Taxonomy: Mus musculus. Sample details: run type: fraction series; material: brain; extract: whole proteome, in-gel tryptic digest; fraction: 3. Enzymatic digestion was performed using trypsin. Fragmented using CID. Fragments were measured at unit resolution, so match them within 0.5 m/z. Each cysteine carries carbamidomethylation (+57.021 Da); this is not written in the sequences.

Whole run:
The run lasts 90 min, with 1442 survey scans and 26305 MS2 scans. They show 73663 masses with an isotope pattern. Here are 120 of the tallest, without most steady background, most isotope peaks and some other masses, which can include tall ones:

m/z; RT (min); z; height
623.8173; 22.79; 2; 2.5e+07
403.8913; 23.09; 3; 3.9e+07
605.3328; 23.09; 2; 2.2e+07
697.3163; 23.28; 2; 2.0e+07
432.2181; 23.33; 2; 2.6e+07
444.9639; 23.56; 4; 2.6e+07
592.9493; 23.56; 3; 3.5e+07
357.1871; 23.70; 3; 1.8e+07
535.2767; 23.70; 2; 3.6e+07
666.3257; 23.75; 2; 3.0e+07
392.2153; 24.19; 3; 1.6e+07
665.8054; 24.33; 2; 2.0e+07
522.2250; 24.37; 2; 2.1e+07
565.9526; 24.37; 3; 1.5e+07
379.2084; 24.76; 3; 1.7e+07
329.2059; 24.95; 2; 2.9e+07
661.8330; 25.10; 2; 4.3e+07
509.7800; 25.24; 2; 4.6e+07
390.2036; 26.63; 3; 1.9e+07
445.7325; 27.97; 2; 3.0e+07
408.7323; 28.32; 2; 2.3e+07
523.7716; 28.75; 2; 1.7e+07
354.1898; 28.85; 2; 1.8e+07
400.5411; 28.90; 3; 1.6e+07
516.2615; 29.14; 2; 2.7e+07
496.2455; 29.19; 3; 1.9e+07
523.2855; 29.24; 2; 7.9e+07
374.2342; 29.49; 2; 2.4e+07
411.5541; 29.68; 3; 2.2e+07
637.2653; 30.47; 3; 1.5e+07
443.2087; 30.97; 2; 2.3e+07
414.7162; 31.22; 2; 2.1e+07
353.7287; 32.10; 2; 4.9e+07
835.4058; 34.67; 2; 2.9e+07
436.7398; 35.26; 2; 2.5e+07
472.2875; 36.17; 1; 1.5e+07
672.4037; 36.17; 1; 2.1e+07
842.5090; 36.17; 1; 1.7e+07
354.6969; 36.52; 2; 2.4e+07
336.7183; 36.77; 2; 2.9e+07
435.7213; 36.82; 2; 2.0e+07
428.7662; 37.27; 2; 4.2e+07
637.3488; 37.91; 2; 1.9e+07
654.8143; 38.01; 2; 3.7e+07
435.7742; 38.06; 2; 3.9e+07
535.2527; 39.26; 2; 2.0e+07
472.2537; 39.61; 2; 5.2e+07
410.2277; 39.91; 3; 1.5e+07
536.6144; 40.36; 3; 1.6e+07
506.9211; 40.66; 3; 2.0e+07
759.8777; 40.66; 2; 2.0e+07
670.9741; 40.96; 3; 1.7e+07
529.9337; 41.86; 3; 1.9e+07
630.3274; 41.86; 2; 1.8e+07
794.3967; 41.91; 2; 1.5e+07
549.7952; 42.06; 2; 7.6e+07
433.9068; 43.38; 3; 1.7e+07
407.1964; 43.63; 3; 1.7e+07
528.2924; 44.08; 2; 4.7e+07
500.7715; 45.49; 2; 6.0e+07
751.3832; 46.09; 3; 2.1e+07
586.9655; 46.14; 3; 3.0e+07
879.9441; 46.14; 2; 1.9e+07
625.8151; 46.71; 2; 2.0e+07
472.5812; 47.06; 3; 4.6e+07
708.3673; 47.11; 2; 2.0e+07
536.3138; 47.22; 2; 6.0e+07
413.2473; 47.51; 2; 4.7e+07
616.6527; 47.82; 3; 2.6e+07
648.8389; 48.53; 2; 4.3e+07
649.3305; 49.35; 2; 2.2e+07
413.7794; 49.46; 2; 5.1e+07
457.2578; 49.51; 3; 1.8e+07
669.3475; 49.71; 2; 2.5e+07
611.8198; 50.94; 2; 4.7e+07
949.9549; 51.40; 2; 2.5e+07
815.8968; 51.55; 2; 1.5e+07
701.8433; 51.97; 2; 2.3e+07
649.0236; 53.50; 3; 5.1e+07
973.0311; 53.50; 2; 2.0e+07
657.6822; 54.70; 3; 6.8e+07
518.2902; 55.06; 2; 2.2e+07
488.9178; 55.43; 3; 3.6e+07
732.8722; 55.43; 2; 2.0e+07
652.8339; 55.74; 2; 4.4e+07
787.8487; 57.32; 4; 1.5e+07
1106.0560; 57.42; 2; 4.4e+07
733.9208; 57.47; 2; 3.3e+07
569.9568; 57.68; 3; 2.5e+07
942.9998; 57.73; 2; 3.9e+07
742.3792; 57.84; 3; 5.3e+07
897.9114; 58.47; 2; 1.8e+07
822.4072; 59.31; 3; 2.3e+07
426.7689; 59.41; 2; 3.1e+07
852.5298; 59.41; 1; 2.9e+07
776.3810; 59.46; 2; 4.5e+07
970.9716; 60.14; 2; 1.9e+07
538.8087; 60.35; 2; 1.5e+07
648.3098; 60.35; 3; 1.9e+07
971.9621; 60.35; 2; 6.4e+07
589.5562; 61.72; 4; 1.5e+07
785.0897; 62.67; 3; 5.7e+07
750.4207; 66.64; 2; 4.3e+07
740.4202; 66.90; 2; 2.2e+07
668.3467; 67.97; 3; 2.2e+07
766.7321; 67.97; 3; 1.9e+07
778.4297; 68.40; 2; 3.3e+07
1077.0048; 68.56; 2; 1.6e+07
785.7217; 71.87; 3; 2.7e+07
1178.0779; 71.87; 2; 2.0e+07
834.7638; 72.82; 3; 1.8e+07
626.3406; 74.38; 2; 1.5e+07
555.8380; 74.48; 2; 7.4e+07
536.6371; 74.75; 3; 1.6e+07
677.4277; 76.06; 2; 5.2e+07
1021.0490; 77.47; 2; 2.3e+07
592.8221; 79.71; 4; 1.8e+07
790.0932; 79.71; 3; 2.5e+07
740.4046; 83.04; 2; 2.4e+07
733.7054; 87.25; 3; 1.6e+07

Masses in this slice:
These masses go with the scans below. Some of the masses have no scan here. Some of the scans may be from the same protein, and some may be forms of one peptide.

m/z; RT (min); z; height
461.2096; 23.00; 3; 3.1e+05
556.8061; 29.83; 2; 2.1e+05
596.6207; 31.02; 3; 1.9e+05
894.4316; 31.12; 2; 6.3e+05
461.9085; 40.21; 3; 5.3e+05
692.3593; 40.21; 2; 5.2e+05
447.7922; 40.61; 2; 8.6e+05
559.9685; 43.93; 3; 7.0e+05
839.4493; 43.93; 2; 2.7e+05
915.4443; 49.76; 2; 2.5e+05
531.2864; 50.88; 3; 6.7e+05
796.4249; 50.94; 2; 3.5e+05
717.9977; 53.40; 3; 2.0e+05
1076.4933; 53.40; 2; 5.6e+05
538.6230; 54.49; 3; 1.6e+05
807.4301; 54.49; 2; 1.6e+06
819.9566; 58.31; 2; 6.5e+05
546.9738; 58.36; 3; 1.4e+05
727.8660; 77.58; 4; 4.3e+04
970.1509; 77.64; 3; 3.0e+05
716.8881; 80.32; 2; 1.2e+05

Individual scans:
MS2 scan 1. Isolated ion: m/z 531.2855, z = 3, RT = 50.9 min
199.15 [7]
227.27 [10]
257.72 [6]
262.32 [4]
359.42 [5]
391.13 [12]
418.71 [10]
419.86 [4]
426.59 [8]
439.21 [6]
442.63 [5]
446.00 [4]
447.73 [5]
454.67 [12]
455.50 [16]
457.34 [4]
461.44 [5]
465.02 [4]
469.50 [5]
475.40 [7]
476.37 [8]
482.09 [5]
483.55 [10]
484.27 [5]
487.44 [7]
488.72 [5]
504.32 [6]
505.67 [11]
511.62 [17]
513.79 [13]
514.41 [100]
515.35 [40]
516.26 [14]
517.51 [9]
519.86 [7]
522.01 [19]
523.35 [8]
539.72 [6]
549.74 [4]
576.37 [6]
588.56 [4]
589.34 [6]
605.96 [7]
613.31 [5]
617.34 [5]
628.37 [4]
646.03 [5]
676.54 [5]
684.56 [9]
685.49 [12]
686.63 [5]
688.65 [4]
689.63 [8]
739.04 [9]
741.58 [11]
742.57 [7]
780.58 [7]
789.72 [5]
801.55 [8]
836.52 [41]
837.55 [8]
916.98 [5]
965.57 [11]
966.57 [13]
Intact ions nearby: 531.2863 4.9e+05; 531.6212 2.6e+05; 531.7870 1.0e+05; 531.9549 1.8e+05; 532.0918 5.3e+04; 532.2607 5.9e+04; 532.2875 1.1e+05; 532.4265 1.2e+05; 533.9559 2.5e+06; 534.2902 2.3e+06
Best hit: SHLEELAAGGIPIER
ID confidence: 99%
Protein: Tuberin (Tsc2, Q61037)
Interpreted peaks: 514.41 y4, 741.58 y7, 780.58 b7, 391.13 b7++, 454.67 b9++, 965.57 b10, 483.55 b10++, 588.56 b12++, 684.56 y6 or y13++, 515.35 y4 iso1, 742.57 y7 iso1

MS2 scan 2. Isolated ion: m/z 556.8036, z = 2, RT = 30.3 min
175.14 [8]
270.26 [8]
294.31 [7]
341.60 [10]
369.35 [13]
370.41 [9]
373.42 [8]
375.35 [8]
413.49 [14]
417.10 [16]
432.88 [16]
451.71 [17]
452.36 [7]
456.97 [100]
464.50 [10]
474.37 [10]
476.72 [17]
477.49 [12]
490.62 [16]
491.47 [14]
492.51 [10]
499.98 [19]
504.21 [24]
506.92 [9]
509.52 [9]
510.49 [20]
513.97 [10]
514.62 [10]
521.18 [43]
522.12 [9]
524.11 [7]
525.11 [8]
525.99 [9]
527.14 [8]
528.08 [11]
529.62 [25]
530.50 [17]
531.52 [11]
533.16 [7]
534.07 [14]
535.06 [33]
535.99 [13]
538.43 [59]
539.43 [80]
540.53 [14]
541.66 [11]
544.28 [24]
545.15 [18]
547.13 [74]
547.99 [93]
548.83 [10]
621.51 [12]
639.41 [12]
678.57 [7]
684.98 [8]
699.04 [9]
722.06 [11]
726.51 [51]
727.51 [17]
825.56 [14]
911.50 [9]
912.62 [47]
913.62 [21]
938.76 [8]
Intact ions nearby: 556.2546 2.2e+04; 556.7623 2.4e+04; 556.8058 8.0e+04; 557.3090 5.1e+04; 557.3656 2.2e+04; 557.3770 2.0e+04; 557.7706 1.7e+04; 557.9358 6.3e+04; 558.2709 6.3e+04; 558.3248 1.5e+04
Best hit: SISVSEHVVR
ID confidence: 90%
Protein: Tuberin (Tsc2, Q61037)
Interpreted peaks: 175.14 y1, 373.42 y3, 510.49 y4, 639.41 y5, 726.51 y6, 825.56 y7, 413.49 y7++, 912.62 y8, 456.97 y8++, 474.37 b5, 938.76 b9, 270.26 b3-H2O, 369.35 b4-H2O, 547.99 precursor-H2O++, 727.51 y6 iso1, 913.62 y8 iso1

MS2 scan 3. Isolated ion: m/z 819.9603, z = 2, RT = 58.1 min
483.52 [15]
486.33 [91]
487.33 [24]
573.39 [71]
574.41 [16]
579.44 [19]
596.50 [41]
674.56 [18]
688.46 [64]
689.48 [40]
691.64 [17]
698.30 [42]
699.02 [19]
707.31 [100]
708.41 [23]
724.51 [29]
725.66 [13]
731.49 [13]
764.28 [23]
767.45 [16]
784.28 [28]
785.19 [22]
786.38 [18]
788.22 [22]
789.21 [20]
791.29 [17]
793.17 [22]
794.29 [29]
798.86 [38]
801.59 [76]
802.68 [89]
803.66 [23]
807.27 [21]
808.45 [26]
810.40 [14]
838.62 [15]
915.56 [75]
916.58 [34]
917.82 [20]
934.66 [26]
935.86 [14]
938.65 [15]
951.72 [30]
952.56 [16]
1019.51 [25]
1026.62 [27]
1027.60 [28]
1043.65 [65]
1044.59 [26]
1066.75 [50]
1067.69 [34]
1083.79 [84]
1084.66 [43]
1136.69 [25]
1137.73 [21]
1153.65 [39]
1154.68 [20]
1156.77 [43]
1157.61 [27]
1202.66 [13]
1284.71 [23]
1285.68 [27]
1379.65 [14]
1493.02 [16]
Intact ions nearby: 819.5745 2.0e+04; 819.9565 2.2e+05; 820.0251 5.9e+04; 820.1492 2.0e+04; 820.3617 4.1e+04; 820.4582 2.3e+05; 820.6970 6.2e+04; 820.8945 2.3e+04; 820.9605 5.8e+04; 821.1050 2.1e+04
Best hit: LLQQLQNLDSPELK
ID confidence: 99%
Protein: Tuberin (Tsc2, Q61037)
Interpreted peaks: 486.33 y4, 573.39 y5, 688.46 y6, 801.59 y7, 915.56 y8, 1043.65 y9, 1156.77 y10, 1284.71 y11, 707.31 y12++, 483.52 b4, 596.50 b5, 724.51 b6, 838.62 b7, 951.72 b8, 1066.75 b9, 1153.65 b10, 1493.02 b13, 1026.62 y9-NH3, 579.44 b5-NH3, 934.66 b8-NH3, 1136.69 b10-NH3, 487.33 y4 iso1, 574.41 y5 iso1, 725.66 b6 iso1, 916.58 y8 iso1, 935.86 b8-NH3 iso1, 952.56 b8 iso1, 1044.59 y9 iso1, 1067.69 b9 iso1, 1137.73 b10-NH3 iso1, 1154.68 b10 iso1, 1157.61 y10 iso1

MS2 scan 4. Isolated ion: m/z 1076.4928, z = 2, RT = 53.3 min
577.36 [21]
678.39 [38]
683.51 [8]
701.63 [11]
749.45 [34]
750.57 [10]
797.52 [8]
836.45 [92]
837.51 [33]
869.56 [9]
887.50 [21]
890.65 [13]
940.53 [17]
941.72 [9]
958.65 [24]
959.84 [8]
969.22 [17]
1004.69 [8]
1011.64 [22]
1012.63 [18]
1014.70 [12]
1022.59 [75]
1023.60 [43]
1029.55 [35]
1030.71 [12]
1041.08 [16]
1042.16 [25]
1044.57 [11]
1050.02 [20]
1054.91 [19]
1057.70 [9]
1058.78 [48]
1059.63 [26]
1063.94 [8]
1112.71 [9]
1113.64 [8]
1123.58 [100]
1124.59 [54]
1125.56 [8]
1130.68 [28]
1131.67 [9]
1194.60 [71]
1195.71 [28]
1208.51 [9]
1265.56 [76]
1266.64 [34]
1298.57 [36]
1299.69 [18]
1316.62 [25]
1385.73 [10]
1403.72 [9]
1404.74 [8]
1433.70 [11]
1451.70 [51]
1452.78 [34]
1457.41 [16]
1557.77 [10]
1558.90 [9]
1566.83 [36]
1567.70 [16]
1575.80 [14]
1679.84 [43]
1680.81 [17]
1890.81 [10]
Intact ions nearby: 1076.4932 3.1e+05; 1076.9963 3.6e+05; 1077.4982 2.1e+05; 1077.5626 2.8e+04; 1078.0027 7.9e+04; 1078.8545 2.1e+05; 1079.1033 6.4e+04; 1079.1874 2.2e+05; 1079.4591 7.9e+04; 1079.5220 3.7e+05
Best hit: SQSGILDGEAATWSATGEESR
ID confidence: 99%
Protein: Tuberin (Tsc2, Q61037)
Interpreted peaks: 577.36 y5, 678.39 y6, 749.45 y7, 836.45 y8, 1022.59 y9, 1123.58 y10, 1194.60 y11, 1265.56 y12, 1451.70 y14, 1566.83 y15, 1679.84 y16, 969.22 y19++, 887.50 b9, 958.65 b10, 1029.55 b11, 1130.68 b12, 1316.62 b13, 1403.72 b14, 1575.80 b16, 1890.81 b19, 1433.70 y14-H2O, 683.51 b7-H2O, 869.56 b9-H2O, 940.53 b10-H2O, 1011.64 b11-H2O, 1385.73 b14-H2O, 1557.77 b16-H2O, 750.57 y7 iso1, 837.51 y8 iso1, 941.72 b10-H2O iso1, 959.84 b10 iso1, 1023.60 y9 iso1, 1030.71 b11 iso1, 1124.59 y10 iso1, 1131.67 b12 iso1, 1195.71 y11 iso1, 1266.64 y12 iso1, 1404.74 b14 iso1, 1452.78 y14 iso1, 1558.90 b16-H2O iso1, 1567.70 y15 iso1, 1680.81 y16 iso1

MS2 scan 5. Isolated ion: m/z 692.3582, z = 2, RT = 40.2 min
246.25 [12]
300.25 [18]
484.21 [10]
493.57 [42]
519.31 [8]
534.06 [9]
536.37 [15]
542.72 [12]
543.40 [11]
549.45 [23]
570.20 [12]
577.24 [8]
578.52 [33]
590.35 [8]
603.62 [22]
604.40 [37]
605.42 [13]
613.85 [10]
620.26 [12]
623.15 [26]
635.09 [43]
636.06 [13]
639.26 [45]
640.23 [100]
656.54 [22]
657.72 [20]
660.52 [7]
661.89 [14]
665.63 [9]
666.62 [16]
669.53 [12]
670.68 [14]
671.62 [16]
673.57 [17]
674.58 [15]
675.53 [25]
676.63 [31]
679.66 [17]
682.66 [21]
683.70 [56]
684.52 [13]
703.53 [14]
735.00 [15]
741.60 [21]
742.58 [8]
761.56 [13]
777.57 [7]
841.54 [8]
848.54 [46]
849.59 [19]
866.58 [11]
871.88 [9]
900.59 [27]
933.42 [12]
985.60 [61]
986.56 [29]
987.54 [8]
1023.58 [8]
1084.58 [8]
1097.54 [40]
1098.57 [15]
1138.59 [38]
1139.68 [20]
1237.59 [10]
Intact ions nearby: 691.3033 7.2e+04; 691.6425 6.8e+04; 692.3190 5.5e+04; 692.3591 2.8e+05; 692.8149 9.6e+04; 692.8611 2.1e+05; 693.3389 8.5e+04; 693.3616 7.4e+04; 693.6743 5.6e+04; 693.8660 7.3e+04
Best hit: DLAVHSASLEDVK
ID confidence: 99%
Protein: Tuberin (Tsc2, Q61037)
Interpreted peaks: 246.25 y2, 761.56 y7, 848.54 y8, 985.60 y9, 493.57 y9++, 1084.58 y10, 578.52 y11++, 635.09 y12++, 300.25 b3, 536.37 b5, 1023.58 b10, 1138.59 b11, 1237.59 b12, 519.31 b5-NH3, 866.58 a9, 683.70 precursor-H2O++, 849.59 y8 iso1, 986.56 y9 iso1, 1139.68 b11 iso1

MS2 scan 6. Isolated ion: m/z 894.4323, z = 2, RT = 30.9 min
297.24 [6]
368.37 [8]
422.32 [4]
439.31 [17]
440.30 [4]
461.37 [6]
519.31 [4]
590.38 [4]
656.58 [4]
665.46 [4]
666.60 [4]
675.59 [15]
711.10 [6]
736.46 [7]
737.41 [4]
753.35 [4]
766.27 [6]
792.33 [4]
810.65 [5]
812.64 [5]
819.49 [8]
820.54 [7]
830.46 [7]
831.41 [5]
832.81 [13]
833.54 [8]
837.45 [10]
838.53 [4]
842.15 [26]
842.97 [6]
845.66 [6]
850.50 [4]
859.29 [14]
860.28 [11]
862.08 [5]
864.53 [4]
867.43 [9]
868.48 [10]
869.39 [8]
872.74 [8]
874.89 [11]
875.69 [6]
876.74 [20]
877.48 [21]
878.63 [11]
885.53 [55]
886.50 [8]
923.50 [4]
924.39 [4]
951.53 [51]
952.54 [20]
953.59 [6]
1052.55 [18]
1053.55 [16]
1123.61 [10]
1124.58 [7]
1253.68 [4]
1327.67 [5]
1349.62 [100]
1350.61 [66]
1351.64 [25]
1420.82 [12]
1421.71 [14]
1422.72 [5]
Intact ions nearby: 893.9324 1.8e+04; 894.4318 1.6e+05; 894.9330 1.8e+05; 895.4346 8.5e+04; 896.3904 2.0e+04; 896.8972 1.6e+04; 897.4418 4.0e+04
Best hit: APAQAPEATPTYETGQR
ID confidence: 99%
Protein: Tuberin (Tsc2, Q61037)
Interpreted peaks: 461.37 y4, 590.38 y5, 753.35 y6, 951.53 y8, 1052.55 y9, 1123.61 y10, 1349.62 y12, 675.59 y12++, 1420.82 y13, 711.10 y13++, 810.65 y15++, 859.29 y16++, 368.37 b4, 439.31 b5, 665.46 b7, 736.46 b8, 837.45 b9, 1327.67 b13, 422.32 b5-NH3, 519.31 b6-NH3, 819.49 b9-H2O, 885.53 precursor-H2O++, 440.30 b5 iso1, 737.41 b8 iso1, 838.53 b9 iso1, 952.54 y8 iso1, 1124.58 y10 iso1, 1350.61 y12 iso1

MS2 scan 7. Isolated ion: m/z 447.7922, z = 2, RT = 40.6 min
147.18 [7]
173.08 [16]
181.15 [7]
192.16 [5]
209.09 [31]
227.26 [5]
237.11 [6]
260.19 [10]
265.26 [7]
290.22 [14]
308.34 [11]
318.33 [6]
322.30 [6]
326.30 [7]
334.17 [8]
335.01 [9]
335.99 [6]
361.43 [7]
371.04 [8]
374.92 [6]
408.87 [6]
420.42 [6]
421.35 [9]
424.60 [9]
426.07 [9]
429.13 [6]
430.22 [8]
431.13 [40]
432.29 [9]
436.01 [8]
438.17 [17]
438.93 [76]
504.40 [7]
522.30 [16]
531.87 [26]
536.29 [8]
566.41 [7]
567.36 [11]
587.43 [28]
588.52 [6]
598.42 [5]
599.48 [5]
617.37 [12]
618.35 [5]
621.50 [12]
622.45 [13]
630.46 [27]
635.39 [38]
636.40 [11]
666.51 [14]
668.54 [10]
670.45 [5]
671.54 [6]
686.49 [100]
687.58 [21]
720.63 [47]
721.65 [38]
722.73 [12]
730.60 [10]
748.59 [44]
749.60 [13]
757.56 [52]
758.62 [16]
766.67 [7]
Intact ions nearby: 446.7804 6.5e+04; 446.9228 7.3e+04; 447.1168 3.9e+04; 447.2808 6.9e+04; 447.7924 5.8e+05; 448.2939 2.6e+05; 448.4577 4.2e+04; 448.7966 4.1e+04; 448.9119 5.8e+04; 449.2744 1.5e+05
Best hit: HAVLTLLK
ID confidence: 99%
Protein: Tuberin (Tsc2, Q61037)
Interpreted peaks: 147.18 y1, 260.19 y2, 587.43 y5, 686.49 y6, 757.56 y7, 209.09 b2, 421.35 b4, 522.30 b5, 635.39 b6, 748.59 b7, 290.22 b3-H2O, 504.40 b5-H2O, 617.37 b6-H2O, 181.15 a2, 438.93 precursor-H2O++, 588.52 y5 iso1, 618.35 b6-H2O iso1, 636.40 b6 iso1, 687.58 y6 iso1, 749.60 b7 iso1, 758.62 y7 iso1

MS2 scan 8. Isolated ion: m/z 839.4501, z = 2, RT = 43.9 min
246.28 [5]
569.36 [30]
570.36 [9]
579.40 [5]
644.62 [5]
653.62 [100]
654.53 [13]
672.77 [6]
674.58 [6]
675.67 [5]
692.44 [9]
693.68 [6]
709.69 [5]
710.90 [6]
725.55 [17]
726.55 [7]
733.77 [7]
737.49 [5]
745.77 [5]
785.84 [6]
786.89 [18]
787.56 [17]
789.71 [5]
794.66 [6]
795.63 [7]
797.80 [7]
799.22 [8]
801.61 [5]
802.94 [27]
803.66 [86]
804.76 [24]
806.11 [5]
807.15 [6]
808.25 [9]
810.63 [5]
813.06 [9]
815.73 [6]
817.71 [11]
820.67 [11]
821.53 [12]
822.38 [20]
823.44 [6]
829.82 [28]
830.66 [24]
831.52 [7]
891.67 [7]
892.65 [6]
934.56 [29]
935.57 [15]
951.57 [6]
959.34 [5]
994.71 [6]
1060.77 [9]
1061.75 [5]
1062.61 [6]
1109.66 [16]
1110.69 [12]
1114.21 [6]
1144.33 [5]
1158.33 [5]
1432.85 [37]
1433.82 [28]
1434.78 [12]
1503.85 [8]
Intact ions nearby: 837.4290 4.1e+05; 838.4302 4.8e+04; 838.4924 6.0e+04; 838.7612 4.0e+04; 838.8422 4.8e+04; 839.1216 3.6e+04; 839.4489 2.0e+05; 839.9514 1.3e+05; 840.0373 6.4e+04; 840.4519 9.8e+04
Best hit: AVSDLLQPERPPEAR
ID confidence: 99%
Protein: Tuberin (Tsc2, Q61037)
Interpreted peaks: 246.28 y2, 569.36 y5, 725.55 y6, 951.57 y8, 653.62 y11++, 710.90 y12++, 803.66 y14++, 1109.66 b10, 1432.85 b13, 1503.85 b14, 934.56 y8-NH3, 1062.61 y9-NH3, 570.36 y5 iso1, 726.55 y6 iso1, 1110.69 b10 iso1, 1433.82 b13 iso1

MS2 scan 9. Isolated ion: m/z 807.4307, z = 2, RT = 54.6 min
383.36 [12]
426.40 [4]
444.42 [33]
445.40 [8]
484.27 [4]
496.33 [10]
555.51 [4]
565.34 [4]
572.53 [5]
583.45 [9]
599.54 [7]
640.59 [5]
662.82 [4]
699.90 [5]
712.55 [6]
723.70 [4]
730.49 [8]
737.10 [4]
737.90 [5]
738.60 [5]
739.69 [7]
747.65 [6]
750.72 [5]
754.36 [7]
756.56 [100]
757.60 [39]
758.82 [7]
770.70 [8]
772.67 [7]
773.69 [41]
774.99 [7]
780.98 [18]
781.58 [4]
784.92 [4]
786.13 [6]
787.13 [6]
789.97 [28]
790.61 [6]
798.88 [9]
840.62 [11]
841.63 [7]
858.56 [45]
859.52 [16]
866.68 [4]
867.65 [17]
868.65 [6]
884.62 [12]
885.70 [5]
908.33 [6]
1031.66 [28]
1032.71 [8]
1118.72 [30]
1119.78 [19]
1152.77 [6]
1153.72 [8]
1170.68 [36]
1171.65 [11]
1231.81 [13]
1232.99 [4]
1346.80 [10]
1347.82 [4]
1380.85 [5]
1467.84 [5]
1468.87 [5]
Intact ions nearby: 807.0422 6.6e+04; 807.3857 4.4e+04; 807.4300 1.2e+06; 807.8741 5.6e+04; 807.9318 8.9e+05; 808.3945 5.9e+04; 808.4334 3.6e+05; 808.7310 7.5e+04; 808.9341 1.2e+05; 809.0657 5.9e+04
Best hit: PAVDLSFQPSQPLSK
ID confidence: 99%
Protein: Tuberin (Tsc2, Q61037)
Interpreted peaks: 444.42 y4, 572.53 y5, 756.56 y7, 884.62 y8, 1031.66 y9, 1118.72 y10, 1231.81 y11, 1346.80 y12, 723.70 y13++, 383.36 b4, 496.33 b5, 583.45 b6, 730.49 b7, 858.56 b8, 1170.68 b11, 1380.85 b13, 1467.84 b14, 426.40 y4-H2O, 738.60 y7-H2O, 866.68 y8-H2O, 867.65 y8-NH3, 565.34 b6-H2O, 712.55 b7-H2O, 840.62 b8-H2O, 1152.77 b11-H2O, 1153.72 b11-NH3, 798.88 precursor-H2O++, 445.40 y4 iso1, 757.60 y7 iso1, 859.52 b8 iso1, 868.65 y8-NH3 iso1, 885.70 y8 iso1, 1032.71 y9 iso1, 1119.78 y10 iso1, 1171.65 b11 iso1, 1232.99 y11 iso1, 1347.82 y12 iso1, 1468.87 b14 iso1

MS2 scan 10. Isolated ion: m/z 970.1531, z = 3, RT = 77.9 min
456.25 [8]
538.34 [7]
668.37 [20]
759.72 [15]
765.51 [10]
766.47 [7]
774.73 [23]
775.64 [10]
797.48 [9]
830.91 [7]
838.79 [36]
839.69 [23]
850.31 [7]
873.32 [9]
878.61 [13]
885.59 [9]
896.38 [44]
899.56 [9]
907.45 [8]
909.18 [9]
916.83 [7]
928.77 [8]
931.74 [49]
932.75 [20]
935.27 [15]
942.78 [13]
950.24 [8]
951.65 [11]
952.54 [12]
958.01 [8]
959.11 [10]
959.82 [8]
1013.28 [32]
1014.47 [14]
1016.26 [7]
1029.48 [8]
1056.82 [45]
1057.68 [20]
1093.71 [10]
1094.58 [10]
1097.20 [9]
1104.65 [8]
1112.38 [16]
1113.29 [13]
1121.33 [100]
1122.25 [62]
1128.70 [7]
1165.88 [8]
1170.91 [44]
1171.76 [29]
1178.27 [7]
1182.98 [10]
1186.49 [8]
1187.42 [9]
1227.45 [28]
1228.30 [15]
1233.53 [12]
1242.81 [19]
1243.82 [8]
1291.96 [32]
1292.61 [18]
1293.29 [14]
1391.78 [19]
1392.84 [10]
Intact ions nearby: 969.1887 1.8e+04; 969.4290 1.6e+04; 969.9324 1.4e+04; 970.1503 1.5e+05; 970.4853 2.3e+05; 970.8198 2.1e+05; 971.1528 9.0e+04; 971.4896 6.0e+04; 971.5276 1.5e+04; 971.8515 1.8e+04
Best hit: YYELVESYADQRPESSLLNLISYR
ID confidence: 99%
Protein: Tuberin (Tsc2, Q61037)
Interpreted peaks: 538.34 y4, 765.51 y6, 878.61 y7, 1165.88 y10, 1391.78 y12, 774.73 y13++, 838.79 y14++, 896.38 y15++, 931.74 y16++, 1013.28 y17++, 1056.82 y18++, 1121.33 y19++, 1170.91 y20++, 1227.45 y21++, 1291.96 y22++, 456.25 b3, 668.37 b5, 797.48 b6, 1233.53 b10, 759.72 b12++, 959.82 b16++, 1016.26 b17++, 1186.49 b20++, 1242.81 b21++, 1029.48 b8-H2O, 1392.84 y12 iso1

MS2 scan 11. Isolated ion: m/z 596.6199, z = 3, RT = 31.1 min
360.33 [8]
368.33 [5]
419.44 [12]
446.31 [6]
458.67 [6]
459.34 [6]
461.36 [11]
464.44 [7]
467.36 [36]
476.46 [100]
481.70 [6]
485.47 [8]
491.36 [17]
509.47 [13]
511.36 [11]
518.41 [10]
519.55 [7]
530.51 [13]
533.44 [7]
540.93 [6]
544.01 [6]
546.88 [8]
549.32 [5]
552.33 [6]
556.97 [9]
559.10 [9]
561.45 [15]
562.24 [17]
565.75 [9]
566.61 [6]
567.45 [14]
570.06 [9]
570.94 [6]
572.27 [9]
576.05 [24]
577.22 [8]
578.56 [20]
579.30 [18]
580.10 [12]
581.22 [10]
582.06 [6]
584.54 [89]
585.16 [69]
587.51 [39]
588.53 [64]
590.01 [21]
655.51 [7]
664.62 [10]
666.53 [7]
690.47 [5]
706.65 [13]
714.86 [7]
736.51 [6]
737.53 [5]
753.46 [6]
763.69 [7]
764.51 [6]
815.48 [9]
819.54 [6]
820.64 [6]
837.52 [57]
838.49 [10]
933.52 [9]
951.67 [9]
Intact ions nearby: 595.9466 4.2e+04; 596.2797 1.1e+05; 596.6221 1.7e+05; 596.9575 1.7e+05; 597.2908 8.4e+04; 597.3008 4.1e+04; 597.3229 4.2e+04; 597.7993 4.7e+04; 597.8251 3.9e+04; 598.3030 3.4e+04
The same neutral mass as scan 6, at another charge and at about the same time. Recurring here: that scan's b4, b8, b9, y4, y6 and y8.
Best hit: APAQAPEATPTYETGQR
ID confidence: 90%
Protein: Tuberin (Tsc2, Q61037)
Interpreted peaks: 360.33 y3, 461.36 y4, 753.46 y6, 951.67 y8, 476.46 y8++, 562.24 y10++, 368.33 b4, 736.51 b8, 837.52 b9, 419.44 b9++, 664.62 b13++, 572.27 y5-H2O, 509.47 b11-H2O++, 467.36 y8-H2O++ or b10++, 838.49 b9 iso1

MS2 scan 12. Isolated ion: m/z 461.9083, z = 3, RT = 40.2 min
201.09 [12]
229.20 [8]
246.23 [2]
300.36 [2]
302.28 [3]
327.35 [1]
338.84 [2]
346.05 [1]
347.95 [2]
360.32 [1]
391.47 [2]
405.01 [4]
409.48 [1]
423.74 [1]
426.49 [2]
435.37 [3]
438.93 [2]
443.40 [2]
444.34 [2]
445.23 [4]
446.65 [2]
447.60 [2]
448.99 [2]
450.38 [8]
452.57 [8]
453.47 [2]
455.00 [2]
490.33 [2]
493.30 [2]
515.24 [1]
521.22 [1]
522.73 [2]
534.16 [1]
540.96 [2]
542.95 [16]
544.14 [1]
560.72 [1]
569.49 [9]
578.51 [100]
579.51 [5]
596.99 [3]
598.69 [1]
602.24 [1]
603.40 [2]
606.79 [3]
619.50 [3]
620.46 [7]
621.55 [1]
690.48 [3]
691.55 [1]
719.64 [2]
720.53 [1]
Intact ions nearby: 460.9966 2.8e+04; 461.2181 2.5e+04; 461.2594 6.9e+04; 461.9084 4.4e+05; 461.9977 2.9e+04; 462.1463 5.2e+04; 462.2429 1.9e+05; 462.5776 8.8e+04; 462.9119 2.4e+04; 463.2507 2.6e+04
Best hit: DLAVHSASLEDVK
ID confidence: 99%
Protein: Tuberin (Tsc2, Q61037)
Interpreted peaks: 490.33 y4, 302.28 y5++, 690.48 y6, 493.30 y9++, 542.95 y10++, 578.51 y11++, 619.50 b12++, 338.84 b7-H2O++, 201.09 a2, 569.49 y11-H2O++ or b11++, 691.55 y6 iso1

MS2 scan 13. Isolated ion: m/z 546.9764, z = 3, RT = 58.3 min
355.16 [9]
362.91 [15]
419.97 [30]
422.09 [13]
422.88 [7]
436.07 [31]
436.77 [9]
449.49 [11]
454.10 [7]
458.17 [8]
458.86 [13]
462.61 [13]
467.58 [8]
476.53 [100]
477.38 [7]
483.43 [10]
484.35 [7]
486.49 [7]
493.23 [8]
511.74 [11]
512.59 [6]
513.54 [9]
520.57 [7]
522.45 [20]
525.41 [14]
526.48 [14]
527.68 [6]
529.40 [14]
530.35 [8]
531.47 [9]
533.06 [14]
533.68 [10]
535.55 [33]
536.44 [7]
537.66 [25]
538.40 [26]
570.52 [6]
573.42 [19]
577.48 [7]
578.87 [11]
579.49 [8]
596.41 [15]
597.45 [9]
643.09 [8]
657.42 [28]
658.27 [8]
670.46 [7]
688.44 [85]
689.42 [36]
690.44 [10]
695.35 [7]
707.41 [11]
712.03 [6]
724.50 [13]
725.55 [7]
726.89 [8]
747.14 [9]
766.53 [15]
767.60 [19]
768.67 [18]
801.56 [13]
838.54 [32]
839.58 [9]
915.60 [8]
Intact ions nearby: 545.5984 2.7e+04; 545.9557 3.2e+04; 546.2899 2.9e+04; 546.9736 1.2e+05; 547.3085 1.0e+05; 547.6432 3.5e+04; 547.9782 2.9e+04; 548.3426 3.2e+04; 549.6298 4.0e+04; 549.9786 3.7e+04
The same neutral mass as scan 3, in a different charge state and at about the same time. The peaks in common include scan 3's b5, b6, b7, y4, y5, y6, y7 and y8.
Best hit: LLQQLQNLDSPELK
ID confidence: 99%
Protein: Tuberin (Tsc2, Q61037)
Interpreted peaks: 486.49 y4, 573.42 y5, 688.44 y6, 801.56 y7, 915.60 y8, 522.45 y9++, 578.87 y10++, 643.09 y11++, 483.43 b4, 596.41 b5, 724.50 b6, 838.54 b7, 419.97 b7++, 476.53 b8++, 577.48 b10++, 747.14 b13++, 670.46 y6-H2O, 689.42 y6 iso1, 725.55 b6 iso1, 839.58 b7 iso1

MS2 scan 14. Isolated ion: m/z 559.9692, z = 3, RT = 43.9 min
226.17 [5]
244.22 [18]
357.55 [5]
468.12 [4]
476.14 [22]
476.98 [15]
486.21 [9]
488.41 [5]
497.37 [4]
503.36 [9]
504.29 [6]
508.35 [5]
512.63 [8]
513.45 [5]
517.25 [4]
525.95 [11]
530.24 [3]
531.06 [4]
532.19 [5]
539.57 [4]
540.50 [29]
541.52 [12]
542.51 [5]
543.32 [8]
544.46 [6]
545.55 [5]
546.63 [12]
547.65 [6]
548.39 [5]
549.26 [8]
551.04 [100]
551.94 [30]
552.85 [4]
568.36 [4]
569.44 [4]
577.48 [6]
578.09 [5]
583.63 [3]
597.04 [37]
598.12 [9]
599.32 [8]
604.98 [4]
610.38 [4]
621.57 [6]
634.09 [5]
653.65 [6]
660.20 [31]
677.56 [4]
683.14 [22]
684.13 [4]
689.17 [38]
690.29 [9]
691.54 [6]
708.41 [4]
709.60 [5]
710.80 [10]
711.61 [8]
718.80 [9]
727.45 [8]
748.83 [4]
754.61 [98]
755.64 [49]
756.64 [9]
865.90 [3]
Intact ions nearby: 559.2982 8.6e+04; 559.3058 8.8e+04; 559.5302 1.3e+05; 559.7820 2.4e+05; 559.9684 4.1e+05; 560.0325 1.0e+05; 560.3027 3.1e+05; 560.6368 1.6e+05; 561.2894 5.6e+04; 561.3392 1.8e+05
Best hit: AVSDLLQPERPPEAR
ID confidence: 99%
Protein: Tuberin (Tsc2, Q61037)
Interpreted peaks: 569.44 y5, 476.14 y8++, 540.50 y9++, 597.04 y10++, 710.80 y12++, 754.61 y13++, 503.36 y13+++, 486.21 b5, 727.45 b7

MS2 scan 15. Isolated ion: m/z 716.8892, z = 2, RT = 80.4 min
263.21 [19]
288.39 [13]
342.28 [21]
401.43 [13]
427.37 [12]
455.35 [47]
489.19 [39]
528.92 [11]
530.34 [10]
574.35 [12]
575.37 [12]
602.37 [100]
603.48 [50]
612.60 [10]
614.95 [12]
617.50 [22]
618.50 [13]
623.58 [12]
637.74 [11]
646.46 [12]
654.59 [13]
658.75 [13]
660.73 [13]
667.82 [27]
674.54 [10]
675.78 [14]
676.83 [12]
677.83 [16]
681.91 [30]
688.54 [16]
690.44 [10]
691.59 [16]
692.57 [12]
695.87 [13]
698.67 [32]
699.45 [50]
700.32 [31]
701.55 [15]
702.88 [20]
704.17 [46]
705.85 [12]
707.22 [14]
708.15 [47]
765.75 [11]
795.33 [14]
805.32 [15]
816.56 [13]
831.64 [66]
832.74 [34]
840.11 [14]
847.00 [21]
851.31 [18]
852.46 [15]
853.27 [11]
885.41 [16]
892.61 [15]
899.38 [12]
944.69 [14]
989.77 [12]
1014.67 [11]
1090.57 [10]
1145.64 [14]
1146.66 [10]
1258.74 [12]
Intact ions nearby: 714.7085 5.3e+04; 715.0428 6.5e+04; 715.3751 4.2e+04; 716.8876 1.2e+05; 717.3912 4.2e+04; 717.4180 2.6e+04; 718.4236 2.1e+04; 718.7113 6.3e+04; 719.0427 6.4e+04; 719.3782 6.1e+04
Best hit: (pyro)-QTEFIITSEILR
ID confidence: 99%
Protein: Tuberin (Tsc2, Q61037)
Interpreted peaks: 288.39 y2, 401.43 y3, 530.34 y4, 617.50 y5, 831.64 y7, 944.69 y8, 342.28 b3, 489.19 b4, 602.37 b5, 816.56 b7, 1145.64 b10, 1258.74 b11, 1014.67 b9-H2O, 574.35 a5, 708.15 precursor-H2O++, 603.48 b5 iso1, 832.74 y7 iso1, 1146.66 b10 iso1

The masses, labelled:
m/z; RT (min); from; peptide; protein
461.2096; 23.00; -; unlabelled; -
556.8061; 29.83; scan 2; SISVSEHVVR; Tsc2
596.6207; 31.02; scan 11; APAQAPEATPTYETGQR; Tsc2
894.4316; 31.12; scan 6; APAQAPEATPTYETGQR; Tsc2
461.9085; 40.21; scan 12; DLAVHSASLEDVK; Tsc2
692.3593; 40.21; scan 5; DLAVHSASLEDVK; Tsc2
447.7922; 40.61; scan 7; HAVLTLLK; Tsc2
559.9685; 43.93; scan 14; AVSDLLQPERPPEAR; Tsc2
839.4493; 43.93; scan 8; AVSDLLQPERPPEAR; Tsc2
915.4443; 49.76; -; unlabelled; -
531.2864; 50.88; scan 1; SHLEELAAGGIPIER; Tsc2
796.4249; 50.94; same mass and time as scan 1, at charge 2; SHLEELAAGGIPIER; Tsc2
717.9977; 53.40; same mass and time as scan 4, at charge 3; SQSGILDGEAATWSATGEESR; Tsc2
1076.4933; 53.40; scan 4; SQSGILDGEAATWSATGEESR; Tsc2
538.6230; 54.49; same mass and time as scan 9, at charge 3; PAVDLSFQPSQPLSK; Tsc2
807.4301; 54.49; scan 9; PAVDLSFQPSQPLSK; Tsc2
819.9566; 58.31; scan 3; LLQQLQNLDSPELK; Tsc2
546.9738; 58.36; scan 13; LLQQLQNLDSPELK; Tsc2
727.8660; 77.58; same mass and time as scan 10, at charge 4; YYELVESYADQRPESSLLNLISYR; Tsc2
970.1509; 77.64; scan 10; YYELVESYADQRPESSLLNLISYR; Tsc2
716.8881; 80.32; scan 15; (pyro)-QTEFIITSEILR; Tsc2

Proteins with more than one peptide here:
- Scans 1, 2, 3, 4, 5, 6, 7, 8, 9, 10, 11, 12, 13, 14 and 15: 11 peptides of Tuberin (Tsc2, Q61037). These scans cover residues 35-46, 84-106, 368-381, 407-430, 549-561, 979-988, 1348-1362, 1371-1385, 1419-1439 and 1784-1800 of its 1814 residues.